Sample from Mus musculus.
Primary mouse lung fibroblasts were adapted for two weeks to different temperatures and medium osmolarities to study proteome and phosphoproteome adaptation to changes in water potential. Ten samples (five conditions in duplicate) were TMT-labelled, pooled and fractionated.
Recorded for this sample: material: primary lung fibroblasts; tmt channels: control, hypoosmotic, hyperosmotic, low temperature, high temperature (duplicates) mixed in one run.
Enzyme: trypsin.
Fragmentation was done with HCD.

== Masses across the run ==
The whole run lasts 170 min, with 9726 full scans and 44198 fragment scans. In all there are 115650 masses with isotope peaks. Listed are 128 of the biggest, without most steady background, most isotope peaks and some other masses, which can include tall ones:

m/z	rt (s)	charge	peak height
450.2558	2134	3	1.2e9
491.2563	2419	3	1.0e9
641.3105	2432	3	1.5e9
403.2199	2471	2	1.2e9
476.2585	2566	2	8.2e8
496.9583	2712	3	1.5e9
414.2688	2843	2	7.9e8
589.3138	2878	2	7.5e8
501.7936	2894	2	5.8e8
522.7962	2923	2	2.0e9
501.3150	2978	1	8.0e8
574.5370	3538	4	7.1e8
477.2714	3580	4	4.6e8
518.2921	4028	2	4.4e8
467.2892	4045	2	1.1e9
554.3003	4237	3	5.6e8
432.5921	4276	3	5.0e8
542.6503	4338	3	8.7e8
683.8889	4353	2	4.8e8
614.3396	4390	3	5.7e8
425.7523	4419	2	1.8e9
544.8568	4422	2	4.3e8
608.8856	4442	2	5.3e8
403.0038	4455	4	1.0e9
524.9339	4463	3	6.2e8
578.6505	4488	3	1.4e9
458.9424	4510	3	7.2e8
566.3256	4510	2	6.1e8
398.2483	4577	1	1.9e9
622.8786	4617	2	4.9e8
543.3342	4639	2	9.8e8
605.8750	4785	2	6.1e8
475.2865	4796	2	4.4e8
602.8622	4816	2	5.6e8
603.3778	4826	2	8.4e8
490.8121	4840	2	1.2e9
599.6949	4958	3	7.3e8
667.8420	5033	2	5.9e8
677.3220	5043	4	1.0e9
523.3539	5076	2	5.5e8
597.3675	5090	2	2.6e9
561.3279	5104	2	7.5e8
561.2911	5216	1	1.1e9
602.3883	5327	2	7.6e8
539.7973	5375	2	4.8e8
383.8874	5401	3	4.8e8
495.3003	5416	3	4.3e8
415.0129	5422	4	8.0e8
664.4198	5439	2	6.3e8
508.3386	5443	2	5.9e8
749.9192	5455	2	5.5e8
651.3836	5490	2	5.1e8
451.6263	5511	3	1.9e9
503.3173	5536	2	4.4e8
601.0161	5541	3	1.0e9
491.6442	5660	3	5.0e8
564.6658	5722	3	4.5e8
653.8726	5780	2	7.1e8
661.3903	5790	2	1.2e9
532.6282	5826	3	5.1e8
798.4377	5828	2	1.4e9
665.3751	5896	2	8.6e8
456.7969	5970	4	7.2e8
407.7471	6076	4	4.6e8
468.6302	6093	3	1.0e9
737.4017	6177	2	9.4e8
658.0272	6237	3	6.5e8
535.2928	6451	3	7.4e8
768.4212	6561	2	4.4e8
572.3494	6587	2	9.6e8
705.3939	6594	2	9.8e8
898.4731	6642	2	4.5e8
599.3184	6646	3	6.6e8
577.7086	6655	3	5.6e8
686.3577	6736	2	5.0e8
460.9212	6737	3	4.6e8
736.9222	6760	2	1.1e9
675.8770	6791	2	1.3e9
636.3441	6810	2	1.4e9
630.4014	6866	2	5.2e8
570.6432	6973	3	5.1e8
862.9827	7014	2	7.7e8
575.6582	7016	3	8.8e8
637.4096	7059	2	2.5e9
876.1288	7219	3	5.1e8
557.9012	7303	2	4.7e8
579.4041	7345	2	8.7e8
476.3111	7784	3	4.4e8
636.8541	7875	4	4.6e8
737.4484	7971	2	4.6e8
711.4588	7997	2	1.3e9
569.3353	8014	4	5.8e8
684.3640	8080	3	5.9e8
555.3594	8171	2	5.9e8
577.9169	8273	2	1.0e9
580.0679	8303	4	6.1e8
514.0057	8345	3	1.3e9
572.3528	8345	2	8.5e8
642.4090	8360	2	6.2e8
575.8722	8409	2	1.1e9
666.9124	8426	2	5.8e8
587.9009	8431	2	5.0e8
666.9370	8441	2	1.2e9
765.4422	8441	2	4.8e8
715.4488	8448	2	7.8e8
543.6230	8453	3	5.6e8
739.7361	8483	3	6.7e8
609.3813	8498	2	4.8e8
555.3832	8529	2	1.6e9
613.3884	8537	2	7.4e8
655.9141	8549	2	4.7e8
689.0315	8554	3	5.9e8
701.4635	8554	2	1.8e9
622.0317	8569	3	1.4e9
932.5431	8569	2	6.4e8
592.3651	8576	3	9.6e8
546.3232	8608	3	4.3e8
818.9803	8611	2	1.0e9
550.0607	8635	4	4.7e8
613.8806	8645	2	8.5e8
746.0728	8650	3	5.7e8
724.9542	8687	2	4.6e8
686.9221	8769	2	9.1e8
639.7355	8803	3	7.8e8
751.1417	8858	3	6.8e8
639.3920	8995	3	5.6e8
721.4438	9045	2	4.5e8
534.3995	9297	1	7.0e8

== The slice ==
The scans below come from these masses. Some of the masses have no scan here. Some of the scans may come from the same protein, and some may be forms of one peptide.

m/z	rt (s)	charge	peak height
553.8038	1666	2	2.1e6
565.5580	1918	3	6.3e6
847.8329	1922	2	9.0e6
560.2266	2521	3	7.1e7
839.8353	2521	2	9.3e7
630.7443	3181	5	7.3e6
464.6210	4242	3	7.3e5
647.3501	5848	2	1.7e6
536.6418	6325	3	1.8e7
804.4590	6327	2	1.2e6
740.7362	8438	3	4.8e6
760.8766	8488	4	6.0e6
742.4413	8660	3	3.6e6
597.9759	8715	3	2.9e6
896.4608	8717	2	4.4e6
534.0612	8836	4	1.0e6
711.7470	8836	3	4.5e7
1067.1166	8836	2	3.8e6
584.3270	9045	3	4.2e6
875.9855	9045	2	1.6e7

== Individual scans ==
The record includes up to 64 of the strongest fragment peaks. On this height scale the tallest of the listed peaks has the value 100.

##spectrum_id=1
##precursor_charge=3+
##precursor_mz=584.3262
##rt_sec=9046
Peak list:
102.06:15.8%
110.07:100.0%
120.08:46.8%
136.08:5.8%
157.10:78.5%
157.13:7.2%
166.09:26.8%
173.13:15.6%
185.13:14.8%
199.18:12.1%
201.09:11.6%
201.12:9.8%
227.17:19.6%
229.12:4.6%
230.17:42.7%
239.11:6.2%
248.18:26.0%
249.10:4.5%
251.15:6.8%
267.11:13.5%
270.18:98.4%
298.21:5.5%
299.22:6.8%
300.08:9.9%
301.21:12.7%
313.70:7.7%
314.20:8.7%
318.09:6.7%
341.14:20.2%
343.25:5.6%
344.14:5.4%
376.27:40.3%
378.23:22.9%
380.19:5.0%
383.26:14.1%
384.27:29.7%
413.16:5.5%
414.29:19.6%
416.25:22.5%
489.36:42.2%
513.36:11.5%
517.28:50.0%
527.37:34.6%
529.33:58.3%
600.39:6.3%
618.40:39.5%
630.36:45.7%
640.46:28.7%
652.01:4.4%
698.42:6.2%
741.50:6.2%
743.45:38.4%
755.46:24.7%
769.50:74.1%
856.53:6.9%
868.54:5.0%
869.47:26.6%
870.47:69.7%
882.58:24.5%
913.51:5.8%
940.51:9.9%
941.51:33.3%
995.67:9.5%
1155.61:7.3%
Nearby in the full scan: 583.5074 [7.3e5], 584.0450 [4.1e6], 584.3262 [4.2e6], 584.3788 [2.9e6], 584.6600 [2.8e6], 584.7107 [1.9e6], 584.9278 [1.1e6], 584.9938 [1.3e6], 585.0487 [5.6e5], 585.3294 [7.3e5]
Peptide candidates:
1) (+229.16)-ATDLLLDDSLVSLF (fairly high, 90%)
Source protein: Peroxiredoxin-5, mitochondrial (Prdx5, P99029)
Labelled peaks: 166.09 is y1 | 301.21 is b1 | 517.28 is b3 | 630.36 is b4 | 743.45 is b5 | 856.53 is b6 | 1155.61 is b9-H2O | 120.08 is immonium F | 230.17 is whole tag

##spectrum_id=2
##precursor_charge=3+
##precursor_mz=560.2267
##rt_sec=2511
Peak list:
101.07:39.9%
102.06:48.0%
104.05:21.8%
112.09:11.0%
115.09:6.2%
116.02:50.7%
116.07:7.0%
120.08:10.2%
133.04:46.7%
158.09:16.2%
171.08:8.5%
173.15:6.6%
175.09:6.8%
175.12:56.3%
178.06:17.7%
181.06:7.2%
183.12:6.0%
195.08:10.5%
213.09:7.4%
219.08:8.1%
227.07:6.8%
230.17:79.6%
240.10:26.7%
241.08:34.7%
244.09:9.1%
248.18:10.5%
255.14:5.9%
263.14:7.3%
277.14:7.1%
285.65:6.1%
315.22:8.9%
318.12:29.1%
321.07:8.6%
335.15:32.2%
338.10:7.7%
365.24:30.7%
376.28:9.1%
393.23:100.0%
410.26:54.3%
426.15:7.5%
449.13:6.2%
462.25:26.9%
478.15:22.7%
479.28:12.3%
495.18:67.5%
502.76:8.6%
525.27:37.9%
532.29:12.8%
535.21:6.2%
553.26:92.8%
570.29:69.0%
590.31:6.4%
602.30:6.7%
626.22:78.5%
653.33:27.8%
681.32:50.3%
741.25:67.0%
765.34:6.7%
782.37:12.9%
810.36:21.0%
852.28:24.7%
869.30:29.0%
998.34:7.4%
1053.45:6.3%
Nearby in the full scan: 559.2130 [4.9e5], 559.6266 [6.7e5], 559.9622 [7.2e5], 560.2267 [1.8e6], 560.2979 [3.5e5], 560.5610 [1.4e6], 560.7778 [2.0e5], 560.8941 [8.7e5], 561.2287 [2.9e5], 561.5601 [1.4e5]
Peptide candidates:
1) (+229.16)-YC(+57.02)QEQDMC(+57.02)C(+57.02)R (high, 99%)
Source protein: Tubulointerstitial nephritis antigen-like (Tinagl1, Q99JR5)
Labelled peaks: 175.12 is y1 | 335.15 is y2 | 495.18 is y3 | 626.22 is y4 | 741.25 is y5 | 869.30 is y6 | 998.34 is y7 | 393.23 is b1 | 553.26 is b2 | 681.32 is b3 | 810.36 is b4 | 1053.45 is b6 | 158.09 is y1-NH3 | 318.12 is y2-NH3 | 478.15 is y3-NH3 | 852.28 is y6-NH3 | 426.15 is y6-H2O(2+) | 365.24 is a1 | 525.27 is a2 | 653.33 is a3 | 782.37 is a4 | 244.09 is int QD | 321.07 is int C(+57.02)C(+57.02) | 101.07 is immonium Q | 102.06 is immonium E | 104.05 is immonium M | 112.09 is immonium R-NH3 | 133.04 is immonium C(cam) | 230.17 is whole tag

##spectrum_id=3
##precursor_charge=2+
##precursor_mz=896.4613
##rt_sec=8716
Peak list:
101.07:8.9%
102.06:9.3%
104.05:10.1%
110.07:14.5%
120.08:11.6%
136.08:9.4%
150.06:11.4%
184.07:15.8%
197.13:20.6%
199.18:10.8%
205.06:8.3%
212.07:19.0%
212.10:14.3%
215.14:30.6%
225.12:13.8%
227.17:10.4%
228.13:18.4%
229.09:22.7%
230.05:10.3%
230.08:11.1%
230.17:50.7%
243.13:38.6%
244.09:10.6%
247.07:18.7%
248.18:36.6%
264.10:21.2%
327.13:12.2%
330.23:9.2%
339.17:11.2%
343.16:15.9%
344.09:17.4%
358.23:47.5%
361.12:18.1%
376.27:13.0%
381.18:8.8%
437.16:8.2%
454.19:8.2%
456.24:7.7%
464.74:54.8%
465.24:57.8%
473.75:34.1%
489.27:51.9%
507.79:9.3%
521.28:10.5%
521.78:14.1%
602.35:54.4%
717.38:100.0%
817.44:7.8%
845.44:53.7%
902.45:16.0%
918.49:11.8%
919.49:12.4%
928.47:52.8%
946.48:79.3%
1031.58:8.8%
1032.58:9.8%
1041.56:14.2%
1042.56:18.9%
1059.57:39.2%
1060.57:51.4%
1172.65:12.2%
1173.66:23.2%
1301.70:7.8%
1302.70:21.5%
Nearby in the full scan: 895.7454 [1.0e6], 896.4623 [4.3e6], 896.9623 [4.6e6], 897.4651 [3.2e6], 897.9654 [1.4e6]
Peptide candidates:
1) (+229.16)-QMLDQTLLELNNM (high, 99%)
Source protein: Isoform 2 of Tropomyosin alpha-1 chain (Tpm1, P58771-2) (or a close relative)
Labelled peaks: 150.06 is y1 | 264.10 is y2 | 358.23 is b1 | 489.27 is b2 | 602.35 is b3 | 717.38 is b4 | 845.44 is b5 | 946.48 is b6 | 1059.57 is b7 | 1172.65 is b8 | 1301.70 is b9 | 247.07 is y2-NH3 | 361.12 is y3-NH3 | 928.47 is b6-H2O | 1041.56 is b7-H2O | 330.23 is a1 | 817.44 is a5 | 918.49 is a6 | 1031.58 is a7 | 197.13 is int TL-H2O | 199.18 is int LL-CO | 215.14 is int TL | 225.12 is int LE-H2O | 227.17 is int LL | 228.13 is int LN | 229.09 is int NN | 243.13 is int LE | 244.09 is int DQ | 101.07 is immonium Q | 102.06 is immonium E | 104.05 is immonium M | 230.17 is whole tag | 919.49 is a6 13C | 1032.58 is a7 13C | 1060.57 is b7 13C

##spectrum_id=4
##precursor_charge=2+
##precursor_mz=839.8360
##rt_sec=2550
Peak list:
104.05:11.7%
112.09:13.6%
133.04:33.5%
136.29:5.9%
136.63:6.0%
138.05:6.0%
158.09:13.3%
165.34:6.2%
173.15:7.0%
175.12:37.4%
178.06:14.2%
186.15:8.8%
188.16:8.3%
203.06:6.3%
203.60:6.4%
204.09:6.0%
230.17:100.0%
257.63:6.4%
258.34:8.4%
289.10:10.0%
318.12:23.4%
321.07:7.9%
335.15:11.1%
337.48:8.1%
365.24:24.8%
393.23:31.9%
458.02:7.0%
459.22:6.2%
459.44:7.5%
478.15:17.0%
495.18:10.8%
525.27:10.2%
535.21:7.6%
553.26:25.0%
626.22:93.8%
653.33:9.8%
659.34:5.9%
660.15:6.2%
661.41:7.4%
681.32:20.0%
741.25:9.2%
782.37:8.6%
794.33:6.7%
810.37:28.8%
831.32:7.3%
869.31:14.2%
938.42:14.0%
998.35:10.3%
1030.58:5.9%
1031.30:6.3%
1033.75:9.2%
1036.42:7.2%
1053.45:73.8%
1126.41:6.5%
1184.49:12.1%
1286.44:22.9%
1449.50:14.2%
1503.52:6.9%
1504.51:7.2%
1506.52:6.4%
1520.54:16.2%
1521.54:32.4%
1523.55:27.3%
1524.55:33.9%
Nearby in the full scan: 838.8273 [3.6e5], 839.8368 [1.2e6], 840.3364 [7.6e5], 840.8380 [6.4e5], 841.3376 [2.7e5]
Same neutral mass as scan 2, in a different charge state. Shared peaks include that scan's b6, y1, y2, y3, y4, y5, y6 and y7.
Peptide candidates:
1) (+229.16)-YC(+57.02)QEQDMC(+57.02)C(+57.02)R (high, 99%)
Source protein: Tubulointerstitial nephritis antigen-like (Tinagl1, Q99JR5)
Labelled peaks: 175.12 is y1 | 335.15 is y2 | 495.18 is y3 | 626.22 is y4 | 741.25 is y5 | 869.31 is y6 | 998.35 is y7 | 1126.41 is y8 | 1286.44 is y9 | 393.23 is b1 | 553.26 is b2 | 681.32 is b3 | 810.37 is b4 | 938.42 is b5 | 1053.45 is b6 | 1184.49 is b7 | 158.09 is y1-NH3 | 318.12 is y2-NH3 | 478.15 is y3-NH3 | 1036.42 is b6-NH3 | 365.24 is a1 | 525.27 is a2 | 653.33 is a3 | 782.37 is a4 | 831.32 is parent-NH3(2+) | 289.10 is int C(+57.02)Q | 321.07 is int C(+57.02)C(+57.02) | 104.05 is immonium M | 112.09 is immonium R-NH3 | 133.04 is immonium C(cam) | 230.17 is whole tag

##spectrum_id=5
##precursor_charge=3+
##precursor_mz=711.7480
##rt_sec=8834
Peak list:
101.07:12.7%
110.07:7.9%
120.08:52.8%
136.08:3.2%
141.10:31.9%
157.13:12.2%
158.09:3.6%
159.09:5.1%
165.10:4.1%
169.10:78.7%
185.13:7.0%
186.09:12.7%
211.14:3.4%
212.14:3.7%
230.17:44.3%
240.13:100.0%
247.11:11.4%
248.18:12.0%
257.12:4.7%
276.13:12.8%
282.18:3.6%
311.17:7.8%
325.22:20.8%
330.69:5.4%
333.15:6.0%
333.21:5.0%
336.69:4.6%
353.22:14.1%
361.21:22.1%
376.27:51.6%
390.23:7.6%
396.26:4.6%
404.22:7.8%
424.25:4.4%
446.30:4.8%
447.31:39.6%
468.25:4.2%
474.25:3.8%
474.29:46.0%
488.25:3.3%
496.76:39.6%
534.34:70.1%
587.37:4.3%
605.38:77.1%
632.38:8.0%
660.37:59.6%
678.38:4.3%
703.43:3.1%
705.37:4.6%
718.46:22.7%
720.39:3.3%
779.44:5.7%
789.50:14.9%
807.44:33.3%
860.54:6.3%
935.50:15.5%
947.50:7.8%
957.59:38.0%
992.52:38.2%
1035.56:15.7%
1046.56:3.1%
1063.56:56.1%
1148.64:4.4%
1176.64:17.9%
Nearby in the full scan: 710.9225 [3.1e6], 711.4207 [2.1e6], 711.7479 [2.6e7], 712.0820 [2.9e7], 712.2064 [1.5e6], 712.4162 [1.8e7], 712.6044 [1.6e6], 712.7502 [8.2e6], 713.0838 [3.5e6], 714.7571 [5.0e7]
Peptide candidates:
1) (+229.16)-MLWFQGAIPAAIASAK(+229.16) (high, 99%)
Source protein: UBX domain-containing protein 4 (Ubxn4, Q8VCH8)
Labelled peaks: 376.27 is y1 | 447.31 is y2 | 534.34 is y3 | 605.38 is y4 | 718.46 is y5 | 789.50 is y6 | 860.54 is y7 | 957.59 is y8 | 361.21 is b1 | 474.29 is b2 | 660.37 is b3 | 807.44 is b4 | 935.50 is b5 | 992.52 is b6 | 1063.56 is b7 | 1176.64 is b8 | 587.37 is y4-H2O | 333.21 is a1 | 446.30 is a2 | 632.38 is a3 | 779.44 is a4 | 1035.56 is a7 | 1148.64 is a8 | 141.10 is int PA-CO | 157.13 is int AI-CO | 158.09 is int QG-CO | 169.10 is int PA | 185.13 is int AI | 186.09 is int QG | 211.14 is int IP | 240.13 is int PAA | 257.12 is int QGA | 276.13 is int FQ | 282.18 is int AIP | 333.15 is int FQG | 353.22 is int AIPA | 424.25 is int PAAIA | 101.07 is immonium Q | 120.08 is immonium F | 159.09 is immonium W | 230.17 is whole tag

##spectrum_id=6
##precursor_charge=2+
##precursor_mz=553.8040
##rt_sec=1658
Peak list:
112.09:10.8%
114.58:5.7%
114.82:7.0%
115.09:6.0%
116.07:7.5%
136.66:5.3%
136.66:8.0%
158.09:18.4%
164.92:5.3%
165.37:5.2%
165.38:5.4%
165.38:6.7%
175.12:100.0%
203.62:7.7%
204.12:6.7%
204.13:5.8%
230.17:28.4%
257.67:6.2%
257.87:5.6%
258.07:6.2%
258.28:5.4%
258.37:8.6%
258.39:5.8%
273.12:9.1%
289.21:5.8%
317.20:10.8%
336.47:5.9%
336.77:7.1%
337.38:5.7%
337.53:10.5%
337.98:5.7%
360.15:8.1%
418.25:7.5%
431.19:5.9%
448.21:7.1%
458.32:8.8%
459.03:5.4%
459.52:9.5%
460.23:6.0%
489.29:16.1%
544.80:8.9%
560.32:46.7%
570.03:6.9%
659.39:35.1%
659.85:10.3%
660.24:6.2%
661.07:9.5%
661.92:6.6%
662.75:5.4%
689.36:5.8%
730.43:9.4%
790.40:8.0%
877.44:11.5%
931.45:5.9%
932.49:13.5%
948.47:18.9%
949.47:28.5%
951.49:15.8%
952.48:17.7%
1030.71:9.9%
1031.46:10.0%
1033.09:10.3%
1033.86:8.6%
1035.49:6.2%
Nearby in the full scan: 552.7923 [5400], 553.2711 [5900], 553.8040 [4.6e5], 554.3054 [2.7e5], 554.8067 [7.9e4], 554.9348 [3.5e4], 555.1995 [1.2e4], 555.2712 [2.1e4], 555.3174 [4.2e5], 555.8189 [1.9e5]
Peptide candidates:
1) (+229.16)-STAAVASDR (high, 99%)
Source protein: Tubulointerstitial nephritis antigen-like (Tinagl1, Q99JR5)
Labelled peaks: 175.12 is y1 | 448.21 is y4 | 689.36 is y7 | 790.40 is y8 | 317.20 is b1 | 418.25 is b2 | 489.29 is b3 | 560.32 is b4 | 659.39 is b5 | 730.43 is b6 | 932.49 is b8 | 158.09 is y1-NH3 | 273.12 is y2-NH3 | 360.15 is y3-NH3 | 431.19 is y4-NH3 | 289.21 is a1 | 544.80 is parent-H2O(2+) | 112.09 is immonium R-NH3 | 230.17 is whole tag

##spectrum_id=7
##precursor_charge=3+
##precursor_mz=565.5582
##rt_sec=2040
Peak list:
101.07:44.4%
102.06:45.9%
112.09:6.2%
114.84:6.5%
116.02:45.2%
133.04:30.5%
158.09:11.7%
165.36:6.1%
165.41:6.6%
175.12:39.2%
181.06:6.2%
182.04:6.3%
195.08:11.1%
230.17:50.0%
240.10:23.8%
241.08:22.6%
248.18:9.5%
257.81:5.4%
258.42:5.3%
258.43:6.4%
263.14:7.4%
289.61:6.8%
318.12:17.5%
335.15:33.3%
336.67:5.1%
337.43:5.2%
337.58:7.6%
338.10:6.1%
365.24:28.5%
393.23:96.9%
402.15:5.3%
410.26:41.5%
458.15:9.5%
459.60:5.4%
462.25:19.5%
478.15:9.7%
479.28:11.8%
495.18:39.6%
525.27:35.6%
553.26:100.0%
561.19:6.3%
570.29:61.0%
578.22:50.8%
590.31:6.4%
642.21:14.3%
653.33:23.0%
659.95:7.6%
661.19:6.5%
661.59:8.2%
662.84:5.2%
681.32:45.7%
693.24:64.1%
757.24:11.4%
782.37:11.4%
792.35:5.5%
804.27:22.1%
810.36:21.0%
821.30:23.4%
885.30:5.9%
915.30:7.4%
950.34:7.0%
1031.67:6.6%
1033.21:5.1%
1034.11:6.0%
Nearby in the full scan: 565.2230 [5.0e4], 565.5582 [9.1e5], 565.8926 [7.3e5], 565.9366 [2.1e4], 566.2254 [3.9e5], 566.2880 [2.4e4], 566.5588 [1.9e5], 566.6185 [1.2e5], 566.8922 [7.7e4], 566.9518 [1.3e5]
Compared with scan 2, the neutral mass is about 15.99 Da heavier. Shared peaks include scan 2's b1, b2, b3, b4, y1, y2 and y3. Shifted by that mass: scan 2's y4 to 642.21, y5 to 757.24, y6 to 885.30.
Peptide candidates:
1) (+229.16)-YC(+57.02)QEQDM(+15.99)C(+57.02)C(+57.02)R (high, 99%)
Source protein: Tubulointerstitial nephritis antigen-like (Tinagl1, Q99JR5)
Labelled peaks: 175.12 is y1 | 335.15 is y2 | 495.18 is y3 | 642.21 is y4 | 757.24 is y5 | 885.30 is y6 | 393.23 is b1 | 553.26 is b2 | 681.32 is b3 | 810.36 is b4 | 158.09 is y1-NH3 | 318.12 is y2-NH3 | 478.15 is y3-NH3 | 578.22 is y4-CH4SO | 693.24 is y5-CH4SO | 821.30 is y6-CH4SO | 950.34 is y7-CH4SO | 792.35 is b4-H2O | 365.24 is a1 | 525.27 is a2 | 653.33 is a3 | 782.37 is a4 | 101.07 is immonium Q | 102.06 is immonium E | 112.09 is immonium R-NH3 | 133.04 is immonium C(cam) | 230.17 is whole tag

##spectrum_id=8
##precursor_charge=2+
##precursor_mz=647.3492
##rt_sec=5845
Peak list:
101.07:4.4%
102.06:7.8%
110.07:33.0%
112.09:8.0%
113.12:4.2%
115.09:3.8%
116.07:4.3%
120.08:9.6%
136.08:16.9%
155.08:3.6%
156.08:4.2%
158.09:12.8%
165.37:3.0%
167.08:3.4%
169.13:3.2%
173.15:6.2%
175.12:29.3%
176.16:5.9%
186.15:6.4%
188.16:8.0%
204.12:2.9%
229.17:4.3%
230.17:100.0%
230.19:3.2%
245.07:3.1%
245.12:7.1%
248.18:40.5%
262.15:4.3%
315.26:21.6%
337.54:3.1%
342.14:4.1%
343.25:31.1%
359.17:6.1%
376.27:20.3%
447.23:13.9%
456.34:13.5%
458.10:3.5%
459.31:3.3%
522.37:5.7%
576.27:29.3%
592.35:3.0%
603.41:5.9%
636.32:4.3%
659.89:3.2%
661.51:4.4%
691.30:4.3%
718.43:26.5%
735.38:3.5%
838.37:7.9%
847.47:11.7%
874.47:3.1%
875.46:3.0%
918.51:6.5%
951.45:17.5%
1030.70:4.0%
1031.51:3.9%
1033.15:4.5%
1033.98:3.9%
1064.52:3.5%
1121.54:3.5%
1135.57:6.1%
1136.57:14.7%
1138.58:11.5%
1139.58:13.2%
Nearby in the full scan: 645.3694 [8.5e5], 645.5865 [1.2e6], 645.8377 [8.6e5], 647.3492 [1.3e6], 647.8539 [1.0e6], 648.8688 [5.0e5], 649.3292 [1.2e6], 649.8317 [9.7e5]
Peptide candidates:
1) (+229.16)-ILFDEANSR (fairly high, 90%)
Source protein: Sentrin-specific protease 6 (Senp6, Q6P7W0)
Labelled peaks: 175.12 is y1 | 262.15 is y2 | 447.23 is y4 | 576.27 is y5 | 691.30 is y6 | 838.37 is y7 | 951.45 is y8 | 343.25 is b1 | 456.34 is b2 | 603.41 is b3 | 718.43 is b4 | 847.47 is b5 | 918.51 is b6 | 158.09 is y1-NH3 | 245.12 is y2-NH3 | 359.17 is y3-NH3 | 315.26 is a1 | 102.06 is immonium E | 112.09 is immonium R-NH3 | 120.08 is immonium F | 230.17 is whole tag

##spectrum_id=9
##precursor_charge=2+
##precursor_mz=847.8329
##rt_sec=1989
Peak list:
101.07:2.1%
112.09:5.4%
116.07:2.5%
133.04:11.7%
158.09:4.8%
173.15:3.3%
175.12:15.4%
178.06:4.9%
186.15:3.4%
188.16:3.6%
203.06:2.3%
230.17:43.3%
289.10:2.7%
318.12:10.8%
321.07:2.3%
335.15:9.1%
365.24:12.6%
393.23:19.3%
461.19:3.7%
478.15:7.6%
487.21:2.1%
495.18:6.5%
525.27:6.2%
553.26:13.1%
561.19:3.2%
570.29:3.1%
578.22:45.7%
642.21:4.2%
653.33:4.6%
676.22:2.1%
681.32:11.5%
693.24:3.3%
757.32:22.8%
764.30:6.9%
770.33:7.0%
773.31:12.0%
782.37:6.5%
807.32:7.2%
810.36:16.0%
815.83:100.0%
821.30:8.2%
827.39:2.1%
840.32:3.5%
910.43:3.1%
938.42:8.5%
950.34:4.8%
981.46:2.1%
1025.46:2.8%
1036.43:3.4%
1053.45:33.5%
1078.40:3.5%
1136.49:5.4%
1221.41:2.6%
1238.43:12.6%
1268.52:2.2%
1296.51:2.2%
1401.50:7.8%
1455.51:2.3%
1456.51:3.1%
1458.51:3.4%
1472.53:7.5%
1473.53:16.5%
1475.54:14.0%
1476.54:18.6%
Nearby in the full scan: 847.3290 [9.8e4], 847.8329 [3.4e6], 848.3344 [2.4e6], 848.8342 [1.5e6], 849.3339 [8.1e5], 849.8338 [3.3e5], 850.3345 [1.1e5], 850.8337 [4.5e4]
Same neutral mass as scan 7, at another charge. The peaks in common include scan 7's b1, b2, b3, b4, y1, y2, y3 and y4.
Peptide candidates:
1) (+229.16)-YC(+57.02)QEQDM(+15.99)C(+57.02)C(+57.02)R (high, 99%)
Source protein: Tubulointerstitial nephritis antigen-like (Tinagl1, Q99JR5)
Labelled peaks: 175.12 is y1 | 335.15 is y2 | 495.18 is y3 | 642.21 is y4 | 393.23 is b1 | 553.26 is b2 | 681.32 is b3 | 810.36 is b4 | 938.42 is b5 | 1053.45 is b6 | 158.09 is y1-NH3 | 318.12 is y2-NH3 | 478.15 is y3-NH3 | 578.22 is y4-CH4SO | 693.24 is y5-CH4SO | 821.30 is y6-CH4SO | 950.34 is y7-CH4SO | 1078.40 is y8-CH4SO | 1238.43 is y9-CH4SO | 1036.43 is b6-NH3 | 1136.49 is b7-CH4SO | 1296.51 is b8-CH4SO | 365.24 is a1 | 525.27 is a2 | 653.33 is a3 | 782.37 is a4 | 910.43 is a5 | 1025.46 is a6 | 815.83 is parent-CH4SO(2+) | 101.07 is immonium Q | 112.09 is immonium R-NH3 | 133.04 is immonium C(cam) | 230.17 is whole tag

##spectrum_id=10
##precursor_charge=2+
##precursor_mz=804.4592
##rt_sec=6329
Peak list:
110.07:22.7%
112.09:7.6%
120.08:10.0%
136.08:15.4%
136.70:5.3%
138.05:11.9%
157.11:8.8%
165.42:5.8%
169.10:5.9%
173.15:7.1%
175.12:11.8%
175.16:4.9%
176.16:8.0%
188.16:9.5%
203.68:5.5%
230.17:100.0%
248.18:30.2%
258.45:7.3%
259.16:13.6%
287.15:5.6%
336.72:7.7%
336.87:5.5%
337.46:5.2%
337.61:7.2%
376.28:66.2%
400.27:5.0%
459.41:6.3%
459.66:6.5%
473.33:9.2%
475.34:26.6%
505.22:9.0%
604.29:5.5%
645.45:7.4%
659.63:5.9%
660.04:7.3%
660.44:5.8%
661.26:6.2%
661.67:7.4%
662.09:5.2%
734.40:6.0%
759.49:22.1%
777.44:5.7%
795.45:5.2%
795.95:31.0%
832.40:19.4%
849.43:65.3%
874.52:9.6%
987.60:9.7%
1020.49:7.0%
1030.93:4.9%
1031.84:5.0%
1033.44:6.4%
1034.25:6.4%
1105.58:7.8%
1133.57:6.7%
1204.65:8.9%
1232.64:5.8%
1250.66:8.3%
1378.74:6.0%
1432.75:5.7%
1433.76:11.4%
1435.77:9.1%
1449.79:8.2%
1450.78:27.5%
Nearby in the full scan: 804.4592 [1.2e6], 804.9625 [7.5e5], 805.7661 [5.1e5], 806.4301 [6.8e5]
Peptide candidates:
1) RFSMVIDNGIVK(+229.16) (high, 99%)
Source protein: Peroxiredoxin-5, mitochondrial (Prdx5, P99029)
Labelled peaks: 376.28 is y1 | 475.34 is y2 | 645.45 is y4 | 759.49 is y5 | 874.52 is y6 | 987.60 is y7 | 734.40 is b6 | 849.43 is b7 | 1020.49 is b9 | 1133.57 is b10 | 1232.64 is b11 | 287.15 is b2-NH3 | 505.22 is b4-NH3 | 604.29 is b5-NH3 | 832.40 is b7-NH3 | 1105.58 is a10 | 1204.65 is a11 | 795.45 is parent-H2O(2+) | 795.95 is parent-NH3(2+) | 112.09 is immonium R-NH3 | 120.08 is immonium F | 230.17 is whole tag

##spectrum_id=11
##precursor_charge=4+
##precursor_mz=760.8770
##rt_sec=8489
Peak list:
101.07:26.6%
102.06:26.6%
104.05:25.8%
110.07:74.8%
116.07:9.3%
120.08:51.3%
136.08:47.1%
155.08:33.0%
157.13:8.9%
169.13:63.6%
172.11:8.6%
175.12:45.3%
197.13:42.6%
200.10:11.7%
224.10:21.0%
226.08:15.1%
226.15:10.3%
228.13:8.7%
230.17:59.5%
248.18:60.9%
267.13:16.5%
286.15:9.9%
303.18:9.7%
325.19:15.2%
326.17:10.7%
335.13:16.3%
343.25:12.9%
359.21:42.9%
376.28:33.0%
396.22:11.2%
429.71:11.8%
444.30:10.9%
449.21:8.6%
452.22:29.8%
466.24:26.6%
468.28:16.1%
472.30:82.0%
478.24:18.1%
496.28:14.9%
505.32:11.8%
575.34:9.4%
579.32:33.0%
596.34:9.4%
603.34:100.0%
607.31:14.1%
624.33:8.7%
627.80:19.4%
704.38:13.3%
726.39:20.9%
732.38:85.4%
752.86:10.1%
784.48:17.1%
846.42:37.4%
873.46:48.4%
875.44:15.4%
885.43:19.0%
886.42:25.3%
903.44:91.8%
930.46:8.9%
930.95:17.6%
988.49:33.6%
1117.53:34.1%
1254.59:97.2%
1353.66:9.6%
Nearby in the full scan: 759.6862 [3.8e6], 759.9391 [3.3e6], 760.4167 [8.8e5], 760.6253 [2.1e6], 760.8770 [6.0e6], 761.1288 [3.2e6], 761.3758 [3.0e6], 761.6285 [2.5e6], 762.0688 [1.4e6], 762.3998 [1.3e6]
Peptide candidates:
1) (+229.16)-ELMENGPVQALM(+15.99)EVHEDFFLYQR (high, 99%)
Source protein: Tubulointerstitial nephritis antigen-like (Tinagl1, Q99JR5)
Labelled peaks: 175.12 is y1 | 303.18 is y2 | 466.24 is y3 | 579.32 is y4 | 726.39 is y5 | 873.46 is y6 | 988.49 is y7 | 1117.53 is y8 | 1254.59 is y9 | 627.80 is y9(2+) | 1353.66 is y10 | 359.21 is b1 | 472.30 is b2 | 603.34 is b3 | 732.38 is b4 | 846.42 is b5 | 903.44 is b6 | 286.15 is y2-NH3 | 449.21 is y3-NH3 | 885.43 is b6-H2O | 886.42 is b6-NH3 | 444.30 is a2 | 575.34 is a3 | 704.38 is a4 | 155.08 is int GP | 169.13 is int PV-CO | 172.11 is int QA-CO | 197.13 is int PV | 200.10 is int QA | 228.13 is int VQ | 325.19 is int PVQ | 396.22 is int PVQA | 101.07 is immonium Q | 102.06 is immonium E | 104.05 is immonium M | 110.07 is immonium H | 120.08 is immonium F | 136.08 is immonium Y | 230.17 is whole tag

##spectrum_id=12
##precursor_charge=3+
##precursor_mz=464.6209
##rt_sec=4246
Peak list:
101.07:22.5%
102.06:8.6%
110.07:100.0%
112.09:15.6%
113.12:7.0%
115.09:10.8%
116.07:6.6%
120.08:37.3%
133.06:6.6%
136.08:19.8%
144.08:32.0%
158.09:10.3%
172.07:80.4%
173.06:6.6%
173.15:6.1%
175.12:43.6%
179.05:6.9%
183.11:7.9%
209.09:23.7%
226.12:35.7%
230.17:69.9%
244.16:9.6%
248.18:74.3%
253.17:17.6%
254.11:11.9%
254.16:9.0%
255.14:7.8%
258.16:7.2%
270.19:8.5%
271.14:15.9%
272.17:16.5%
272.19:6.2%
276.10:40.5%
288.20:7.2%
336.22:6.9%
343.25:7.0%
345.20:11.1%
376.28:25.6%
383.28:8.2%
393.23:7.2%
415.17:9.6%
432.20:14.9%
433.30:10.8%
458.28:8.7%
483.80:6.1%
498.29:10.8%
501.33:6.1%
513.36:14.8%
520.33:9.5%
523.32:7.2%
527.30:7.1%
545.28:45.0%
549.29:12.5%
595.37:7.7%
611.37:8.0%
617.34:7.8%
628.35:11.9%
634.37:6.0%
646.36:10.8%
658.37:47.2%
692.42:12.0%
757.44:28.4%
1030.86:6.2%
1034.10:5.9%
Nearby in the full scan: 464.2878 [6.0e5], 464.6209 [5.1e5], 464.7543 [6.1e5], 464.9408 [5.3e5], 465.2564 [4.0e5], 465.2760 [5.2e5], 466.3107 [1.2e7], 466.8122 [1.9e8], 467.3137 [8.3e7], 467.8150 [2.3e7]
Peptide candidates:
1) (+229.16)-RELAPGLHLR picked at isotope +1 (fairly high, 85%)
Source protein: Tubulointerstitial nephritis antigen-like (Tinagl1, Q99JR5)
Labelled peaks: 175.12 is y1 | 288.20 is y2 | 595.37 is y5 | 692.42 is y6 | 258.16 is b2(2+) | 483.80 is b7(2+) | 158.09 is y1-NH3 | 270.19 is y2-H2O | 498.29 is b2-NH3 | 611.37 is b3-NH3 | 458.28 is parent-H2O(3+) | 102.06 is immonium E | 110.07 is immonium H | 112.09 is immonium R-NH3 | 230.17 is whole tag

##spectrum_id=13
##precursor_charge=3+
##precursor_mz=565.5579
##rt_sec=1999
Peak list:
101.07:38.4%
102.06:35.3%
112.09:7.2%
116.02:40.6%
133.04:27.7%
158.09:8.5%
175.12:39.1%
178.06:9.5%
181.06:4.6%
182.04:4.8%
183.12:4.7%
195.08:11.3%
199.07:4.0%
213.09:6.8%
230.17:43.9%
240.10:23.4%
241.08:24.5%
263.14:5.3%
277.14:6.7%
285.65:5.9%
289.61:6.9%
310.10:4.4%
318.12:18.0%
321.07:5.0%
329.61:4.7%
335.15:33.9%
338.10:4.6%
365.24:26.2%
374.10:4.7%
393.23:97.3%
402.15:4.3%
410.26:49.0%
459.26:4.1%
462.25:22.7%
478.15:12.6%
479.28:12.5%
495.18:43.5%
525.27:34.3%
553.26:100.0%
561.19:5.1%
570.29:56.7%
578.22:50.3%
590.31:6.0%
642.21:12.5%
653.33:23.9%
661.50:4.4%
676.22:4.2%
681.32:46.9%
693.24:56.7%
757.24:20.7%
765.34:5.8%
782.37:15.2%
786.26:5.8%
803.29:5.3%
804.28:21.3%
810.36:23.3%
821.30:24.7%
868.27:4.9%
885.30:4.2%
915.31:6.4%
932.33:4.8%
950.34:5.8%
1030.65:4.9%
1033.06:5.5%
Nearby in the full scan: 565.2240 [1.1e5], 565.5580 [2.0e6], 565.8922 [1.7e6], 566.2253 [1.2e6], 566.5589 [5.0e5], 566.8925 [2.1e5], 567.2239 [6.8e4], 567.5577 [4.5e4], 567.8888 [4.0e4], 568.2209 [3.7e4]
Same neutral mass as scan 9, at another charge and at about the same time. Shared peaks include scan 9's b1, b2, b3, b4, y1, y2, y3 and y4.
Peptide candidates:
1) (+229.16)-YC(+57.02)QEQDM(+15.99)C(+57.02)C(+57.02)R (high, 99%)
Source protein: Tubulointerstitial nephritis antigen-like (Tinagl1, Q99JR5)
Labelled peaks: 175.12 is y1 | 335.15 is y2 | 495.18 is y3 | 642.21 is y4 | 757.24 is y5 | 885.30 is y6 | 393.23 is b1 | 553.26 is b2 | 681.32 is b3 | 810.36 is b4 | 158.09 is y1-NH3 | 318.12 is y2-NH3 | 478.15 is y3-NH3 | 578.22 is y4-CH4SO | 693.24 is y5-CH4SO | 821.30 is y6-CH4SO | 868.27 is y6-NH3 | 950.34 is y7-CH4SO | 365.24 is a1 | 525.27 is a2 | 653.33 is a3 | 782.37 is a4 | 321.07 is int C(+57.02)C(+57.02) | 101.07 is immonium Q | 102.06 is immonium E | 112.09 is immonium R-NH3 | 133.04 is immonium C(cam) | 230.17 is whole tag

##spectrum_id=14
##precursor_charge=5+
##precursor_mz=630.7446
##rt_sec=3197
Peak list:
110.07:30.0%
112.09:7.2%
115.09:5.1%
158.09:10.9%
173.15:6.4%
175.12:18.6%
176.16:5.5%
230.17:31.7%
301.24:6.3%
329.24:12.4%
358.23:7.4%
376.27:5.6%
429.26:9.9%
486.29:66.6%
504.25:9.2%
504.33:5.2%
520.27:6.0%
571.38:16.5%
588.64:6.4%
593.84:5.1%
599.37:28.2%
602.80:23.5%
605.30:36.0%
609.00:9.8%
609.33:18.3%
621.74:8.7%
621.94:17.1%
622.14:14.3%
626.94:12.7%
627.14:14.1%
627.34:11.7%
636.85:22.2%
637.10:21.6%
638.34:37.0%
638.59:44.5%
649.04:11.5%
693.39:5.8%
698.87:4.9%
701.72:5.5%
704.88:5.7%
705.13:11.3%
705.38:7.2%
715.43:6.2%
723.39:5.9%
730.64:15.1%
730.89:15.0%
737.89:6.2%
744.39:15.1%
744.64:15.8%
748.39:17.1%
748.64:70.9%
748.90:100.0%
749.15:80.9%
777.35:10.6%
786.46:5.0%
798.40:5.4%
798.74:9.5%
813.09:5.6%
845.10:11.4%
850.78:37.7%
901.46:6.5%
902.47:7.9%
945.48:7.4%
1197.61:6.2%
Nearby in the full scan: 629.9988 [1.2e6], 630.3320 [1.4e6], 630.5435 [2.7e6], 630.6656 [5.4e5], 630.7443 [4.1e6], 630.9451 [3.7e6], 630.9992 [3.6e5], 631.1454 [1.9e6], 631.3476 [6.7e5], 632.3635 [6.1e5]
Peptide candidates: not identified

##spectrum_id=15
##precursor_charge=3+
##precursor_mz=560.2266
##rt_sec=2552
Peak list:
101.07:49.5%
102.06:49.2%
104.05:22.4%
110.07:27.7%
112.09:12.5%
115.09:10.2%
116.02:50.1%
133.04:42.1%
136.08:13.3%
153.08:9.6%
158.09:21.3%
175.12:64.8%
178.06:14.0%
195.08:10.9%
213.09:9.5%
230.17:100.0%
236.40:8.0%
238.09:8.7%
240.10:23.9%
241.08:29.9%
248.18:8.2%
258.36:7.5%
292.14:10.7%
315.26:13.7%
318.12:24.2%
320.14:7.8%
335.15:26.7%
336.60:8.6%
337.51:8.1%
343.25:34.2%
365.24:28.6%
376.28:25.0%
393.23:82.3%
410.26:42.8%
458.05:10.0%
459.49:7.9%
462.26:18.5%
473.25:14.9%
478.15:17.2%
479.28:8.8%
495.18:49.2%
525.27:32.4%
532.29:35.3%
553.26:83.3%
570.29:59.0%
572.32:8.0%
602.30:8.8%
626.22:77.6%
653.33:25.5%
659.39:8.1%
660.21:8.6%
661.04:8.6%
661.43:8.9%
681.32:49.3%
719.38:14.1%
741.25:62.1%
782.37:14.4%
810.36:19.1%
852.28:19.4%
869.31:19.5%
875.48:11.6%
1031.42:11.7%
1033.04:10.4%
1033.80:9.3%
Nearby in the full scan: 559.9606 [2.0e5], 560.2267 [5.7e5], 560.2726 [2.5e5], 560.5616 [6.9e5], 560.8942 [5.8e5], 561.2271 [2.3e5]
Same precursor as scan 2. The peaks in common include that scan's b3, b4, y1, y2, y3, y4, y5 and y6.
Peptide candidates:
1) (+229.16)-YC(+57.02)QEQDMC(+57.02)C(+57.02)R (high, 99%)
Source protein: Tubulointerstitial nephritis antigen-like (Tinagl1, Q99JR5)
Labelled peaks: 175.12 is y1 | 335.15 is y2 | 495.18 is y3 | 626.22 is y4 | 741.25 is y5 | 869.31 is y6 | 393.23 is b1 | 553.26 is b2 | 681.32 is b3 | 810.36 is b4 | 158.09 is y1-NH3 | 318.12 is y2-NH3 | 478.15 is y3-NH3 | 852.28 is y6-NH3 | 365.24 is a1 | 525.27 is a2 | 653.33 is a3 | 782.37 is a4 | 101.07 is immonium Q | 102.06 is immonium E | 104.05 is immonium M | 112.09 is immonium R-NH3 | 133.04 is immonium C(cam) | 136.08 is immonium Y | 230.17 is whole tag

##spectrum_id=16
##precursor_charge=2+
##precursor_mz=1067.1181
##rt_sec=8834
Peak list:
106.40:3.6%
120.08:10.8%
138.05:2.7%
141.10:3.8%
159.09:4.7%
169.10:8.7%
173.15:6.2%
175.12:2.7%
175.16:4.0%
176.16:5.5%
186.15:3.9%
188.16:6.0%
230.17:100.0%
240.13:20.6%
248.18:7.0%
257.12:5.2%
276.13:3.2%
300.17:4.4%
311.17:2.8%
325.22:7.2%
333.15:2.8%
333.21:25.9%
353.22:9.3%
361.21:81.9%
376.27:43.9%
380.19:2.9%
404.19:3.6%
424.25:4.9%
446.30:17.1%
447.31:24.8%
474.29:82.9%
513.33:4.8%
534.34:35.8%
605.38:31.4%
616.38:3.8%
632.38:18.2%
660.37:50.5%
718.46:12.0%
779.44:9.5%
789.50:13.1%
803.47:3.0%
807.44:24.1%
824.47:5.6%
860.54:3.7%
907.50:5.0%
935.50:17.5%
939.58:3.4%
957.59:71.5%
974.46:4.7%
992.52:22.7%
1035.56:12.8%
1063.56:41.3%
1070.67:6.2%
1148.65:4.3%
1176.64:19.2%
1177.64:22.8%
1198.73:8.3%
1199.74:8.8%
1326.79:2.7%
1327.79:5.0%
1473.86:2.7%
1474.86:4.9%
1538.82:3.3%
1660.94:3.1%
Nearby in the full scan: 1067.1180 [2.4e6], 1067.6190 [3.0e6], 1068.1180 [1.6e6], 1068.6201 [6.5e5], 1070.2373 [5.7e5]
Same neutral mass as scan 5, at another charge and at about the same time. Recurring here: scan 5's y1, y2, y3, y4, y5, y6, y7 and y8.
Peptide candidates:
1) (+229.16)-MLWFQGAIPAAIASAK(+229.16) (high, 99%)
Source protein: UBX domain-containing protein 4 (Ubxn4, Q8VCH8)
Labelled peaks: 376.27 is y1 | 447.31 is y2 | 534.34 is y3 | 605.38 is y4 | 718.46 is y5 | 789.50 is y6 | 860.54 is y7 | 957.59 is y8 | 1070.67 is y9 | 1198.73 is y11 | 1326.79 is y12 | 1473.86 is y13 | 361.21 is b1 | 474.29 is b2 | 660.37 is b3 | 807.44 is b4 | 935.50 is b5 | 992.52 is b6 | 1063.56 is b7 | 1176.64 is b8 | 939.58 is y8-H2O | 333.21 is a1 | 446.30 is a2 | 632.38 is a3 | 779.44 is a4 | 907.50 is a5 | 1035.56 is a7 | 1148.65 is a8 | 141.10 is int PA-CO | 169.10 is int PA | 240.13 is int PAA | 257.12 is int QGA | 276.13 is int FQ | 300.17 is int LW | 333.15 is int FQG | 353.22 is int AIPA | 404.19 is int FQGA | 424.25 is int PAAIA | 120.08 is immonium F | 159.09 is immonium W | 230.17 is whole tag | 1177.64 is b8 13C | 1199.74 is y11 13C | 1474.86 is y13 13C

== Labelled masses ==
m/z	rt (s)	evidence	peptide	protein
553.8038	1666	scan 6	(+229.16)-STAAVASDR	Tinagl1
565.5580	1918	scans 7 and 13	(+229.16)-YC(+57.02)QEQDM(+15.99)C(+57.02)C(+57.02)R	Tinagl1
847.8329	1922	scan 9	(+229.16)-YC(+57.02)QEQDM(+15.99)C(+57.02)C(+57.02)R	Tinagl1
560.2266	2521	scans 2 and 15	(+229.16)-YC(+57.02)QEQDMC(+57.02)C(+57.02)R	Tinagl1
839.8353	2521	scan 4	(+229.16)-YC(+57.02)QEQDMC(+57.02)C(+57.02)R	Tinagl1
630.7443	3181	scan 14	unknown	-
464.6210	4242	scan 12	(+229.16)-RELAPGLHLR picked at isotope +1	Tinagl1
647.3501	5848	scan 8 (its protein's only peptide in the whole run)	(+229.16)-ILFDEANSR	Senp6 (rests on one peptide)
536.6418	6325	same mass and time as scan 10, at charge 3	RFSMVIDNGIVK(+229.16)	Prdx5
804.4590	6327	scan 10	RFSMVIDNGIVK(+229.16)	Prdx5
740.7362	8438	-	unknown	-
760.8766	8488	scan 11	(+229.16)-ELMENGPVQALM(+15.99)EVHEDFFLYQR	Tinagl1
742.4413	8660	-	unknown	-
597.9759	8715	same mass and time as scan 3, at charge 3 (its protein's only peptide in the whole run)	(+229.16)-QMLDQTLLELNNM	Tpm1 (or a close relative) (rests on one peptide)
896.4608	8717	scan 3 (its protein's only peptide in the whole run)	(+229.16)-QMLDQTLLELNNM	Tpm1 (or a close relative) (rests on one peptide)
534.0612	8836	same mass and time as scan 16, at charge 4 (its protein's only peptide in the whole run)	(+229.16)-MLWFQGAIPAAIASAK(+229.16)	Ubxn4 (rests on one peptide)
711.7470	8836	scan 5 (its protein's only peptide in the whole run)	(+229.16)-MLWFQGAIPAAIASAK(+229.16)	Ubxn4 (rests on one peptide)
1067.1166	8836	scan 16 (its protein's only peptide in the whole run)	(+229.16)-MLWFQGAIPAAIASAK(+229.16)	Ubxn4 (rests on one peptide)
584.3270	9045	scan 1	(+229.16)-ATDLLLDDSLVSLF	Prdx5
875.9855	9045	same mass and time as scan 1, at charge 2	(+229.16)-ATDLLLDDSLVSLF	Prdx5

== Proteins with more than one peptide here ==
- Scans 1 and 10: 2 peptides of Peroxiredoxin-5, mitochondrial (Prdx5, P99029). These scans cover residues 156-169 and 176-187 of its 210 residues.
- Scans 2, 4, 6, 7, 9, 11, 12, 13 and 15: 4 peptides of Tubulointerstitial nephritis antigen-like (Tinagl1, Q99JR5). These scans cover residues 28-37, 46-55, 232-240 and 355-377 of its 466 residues.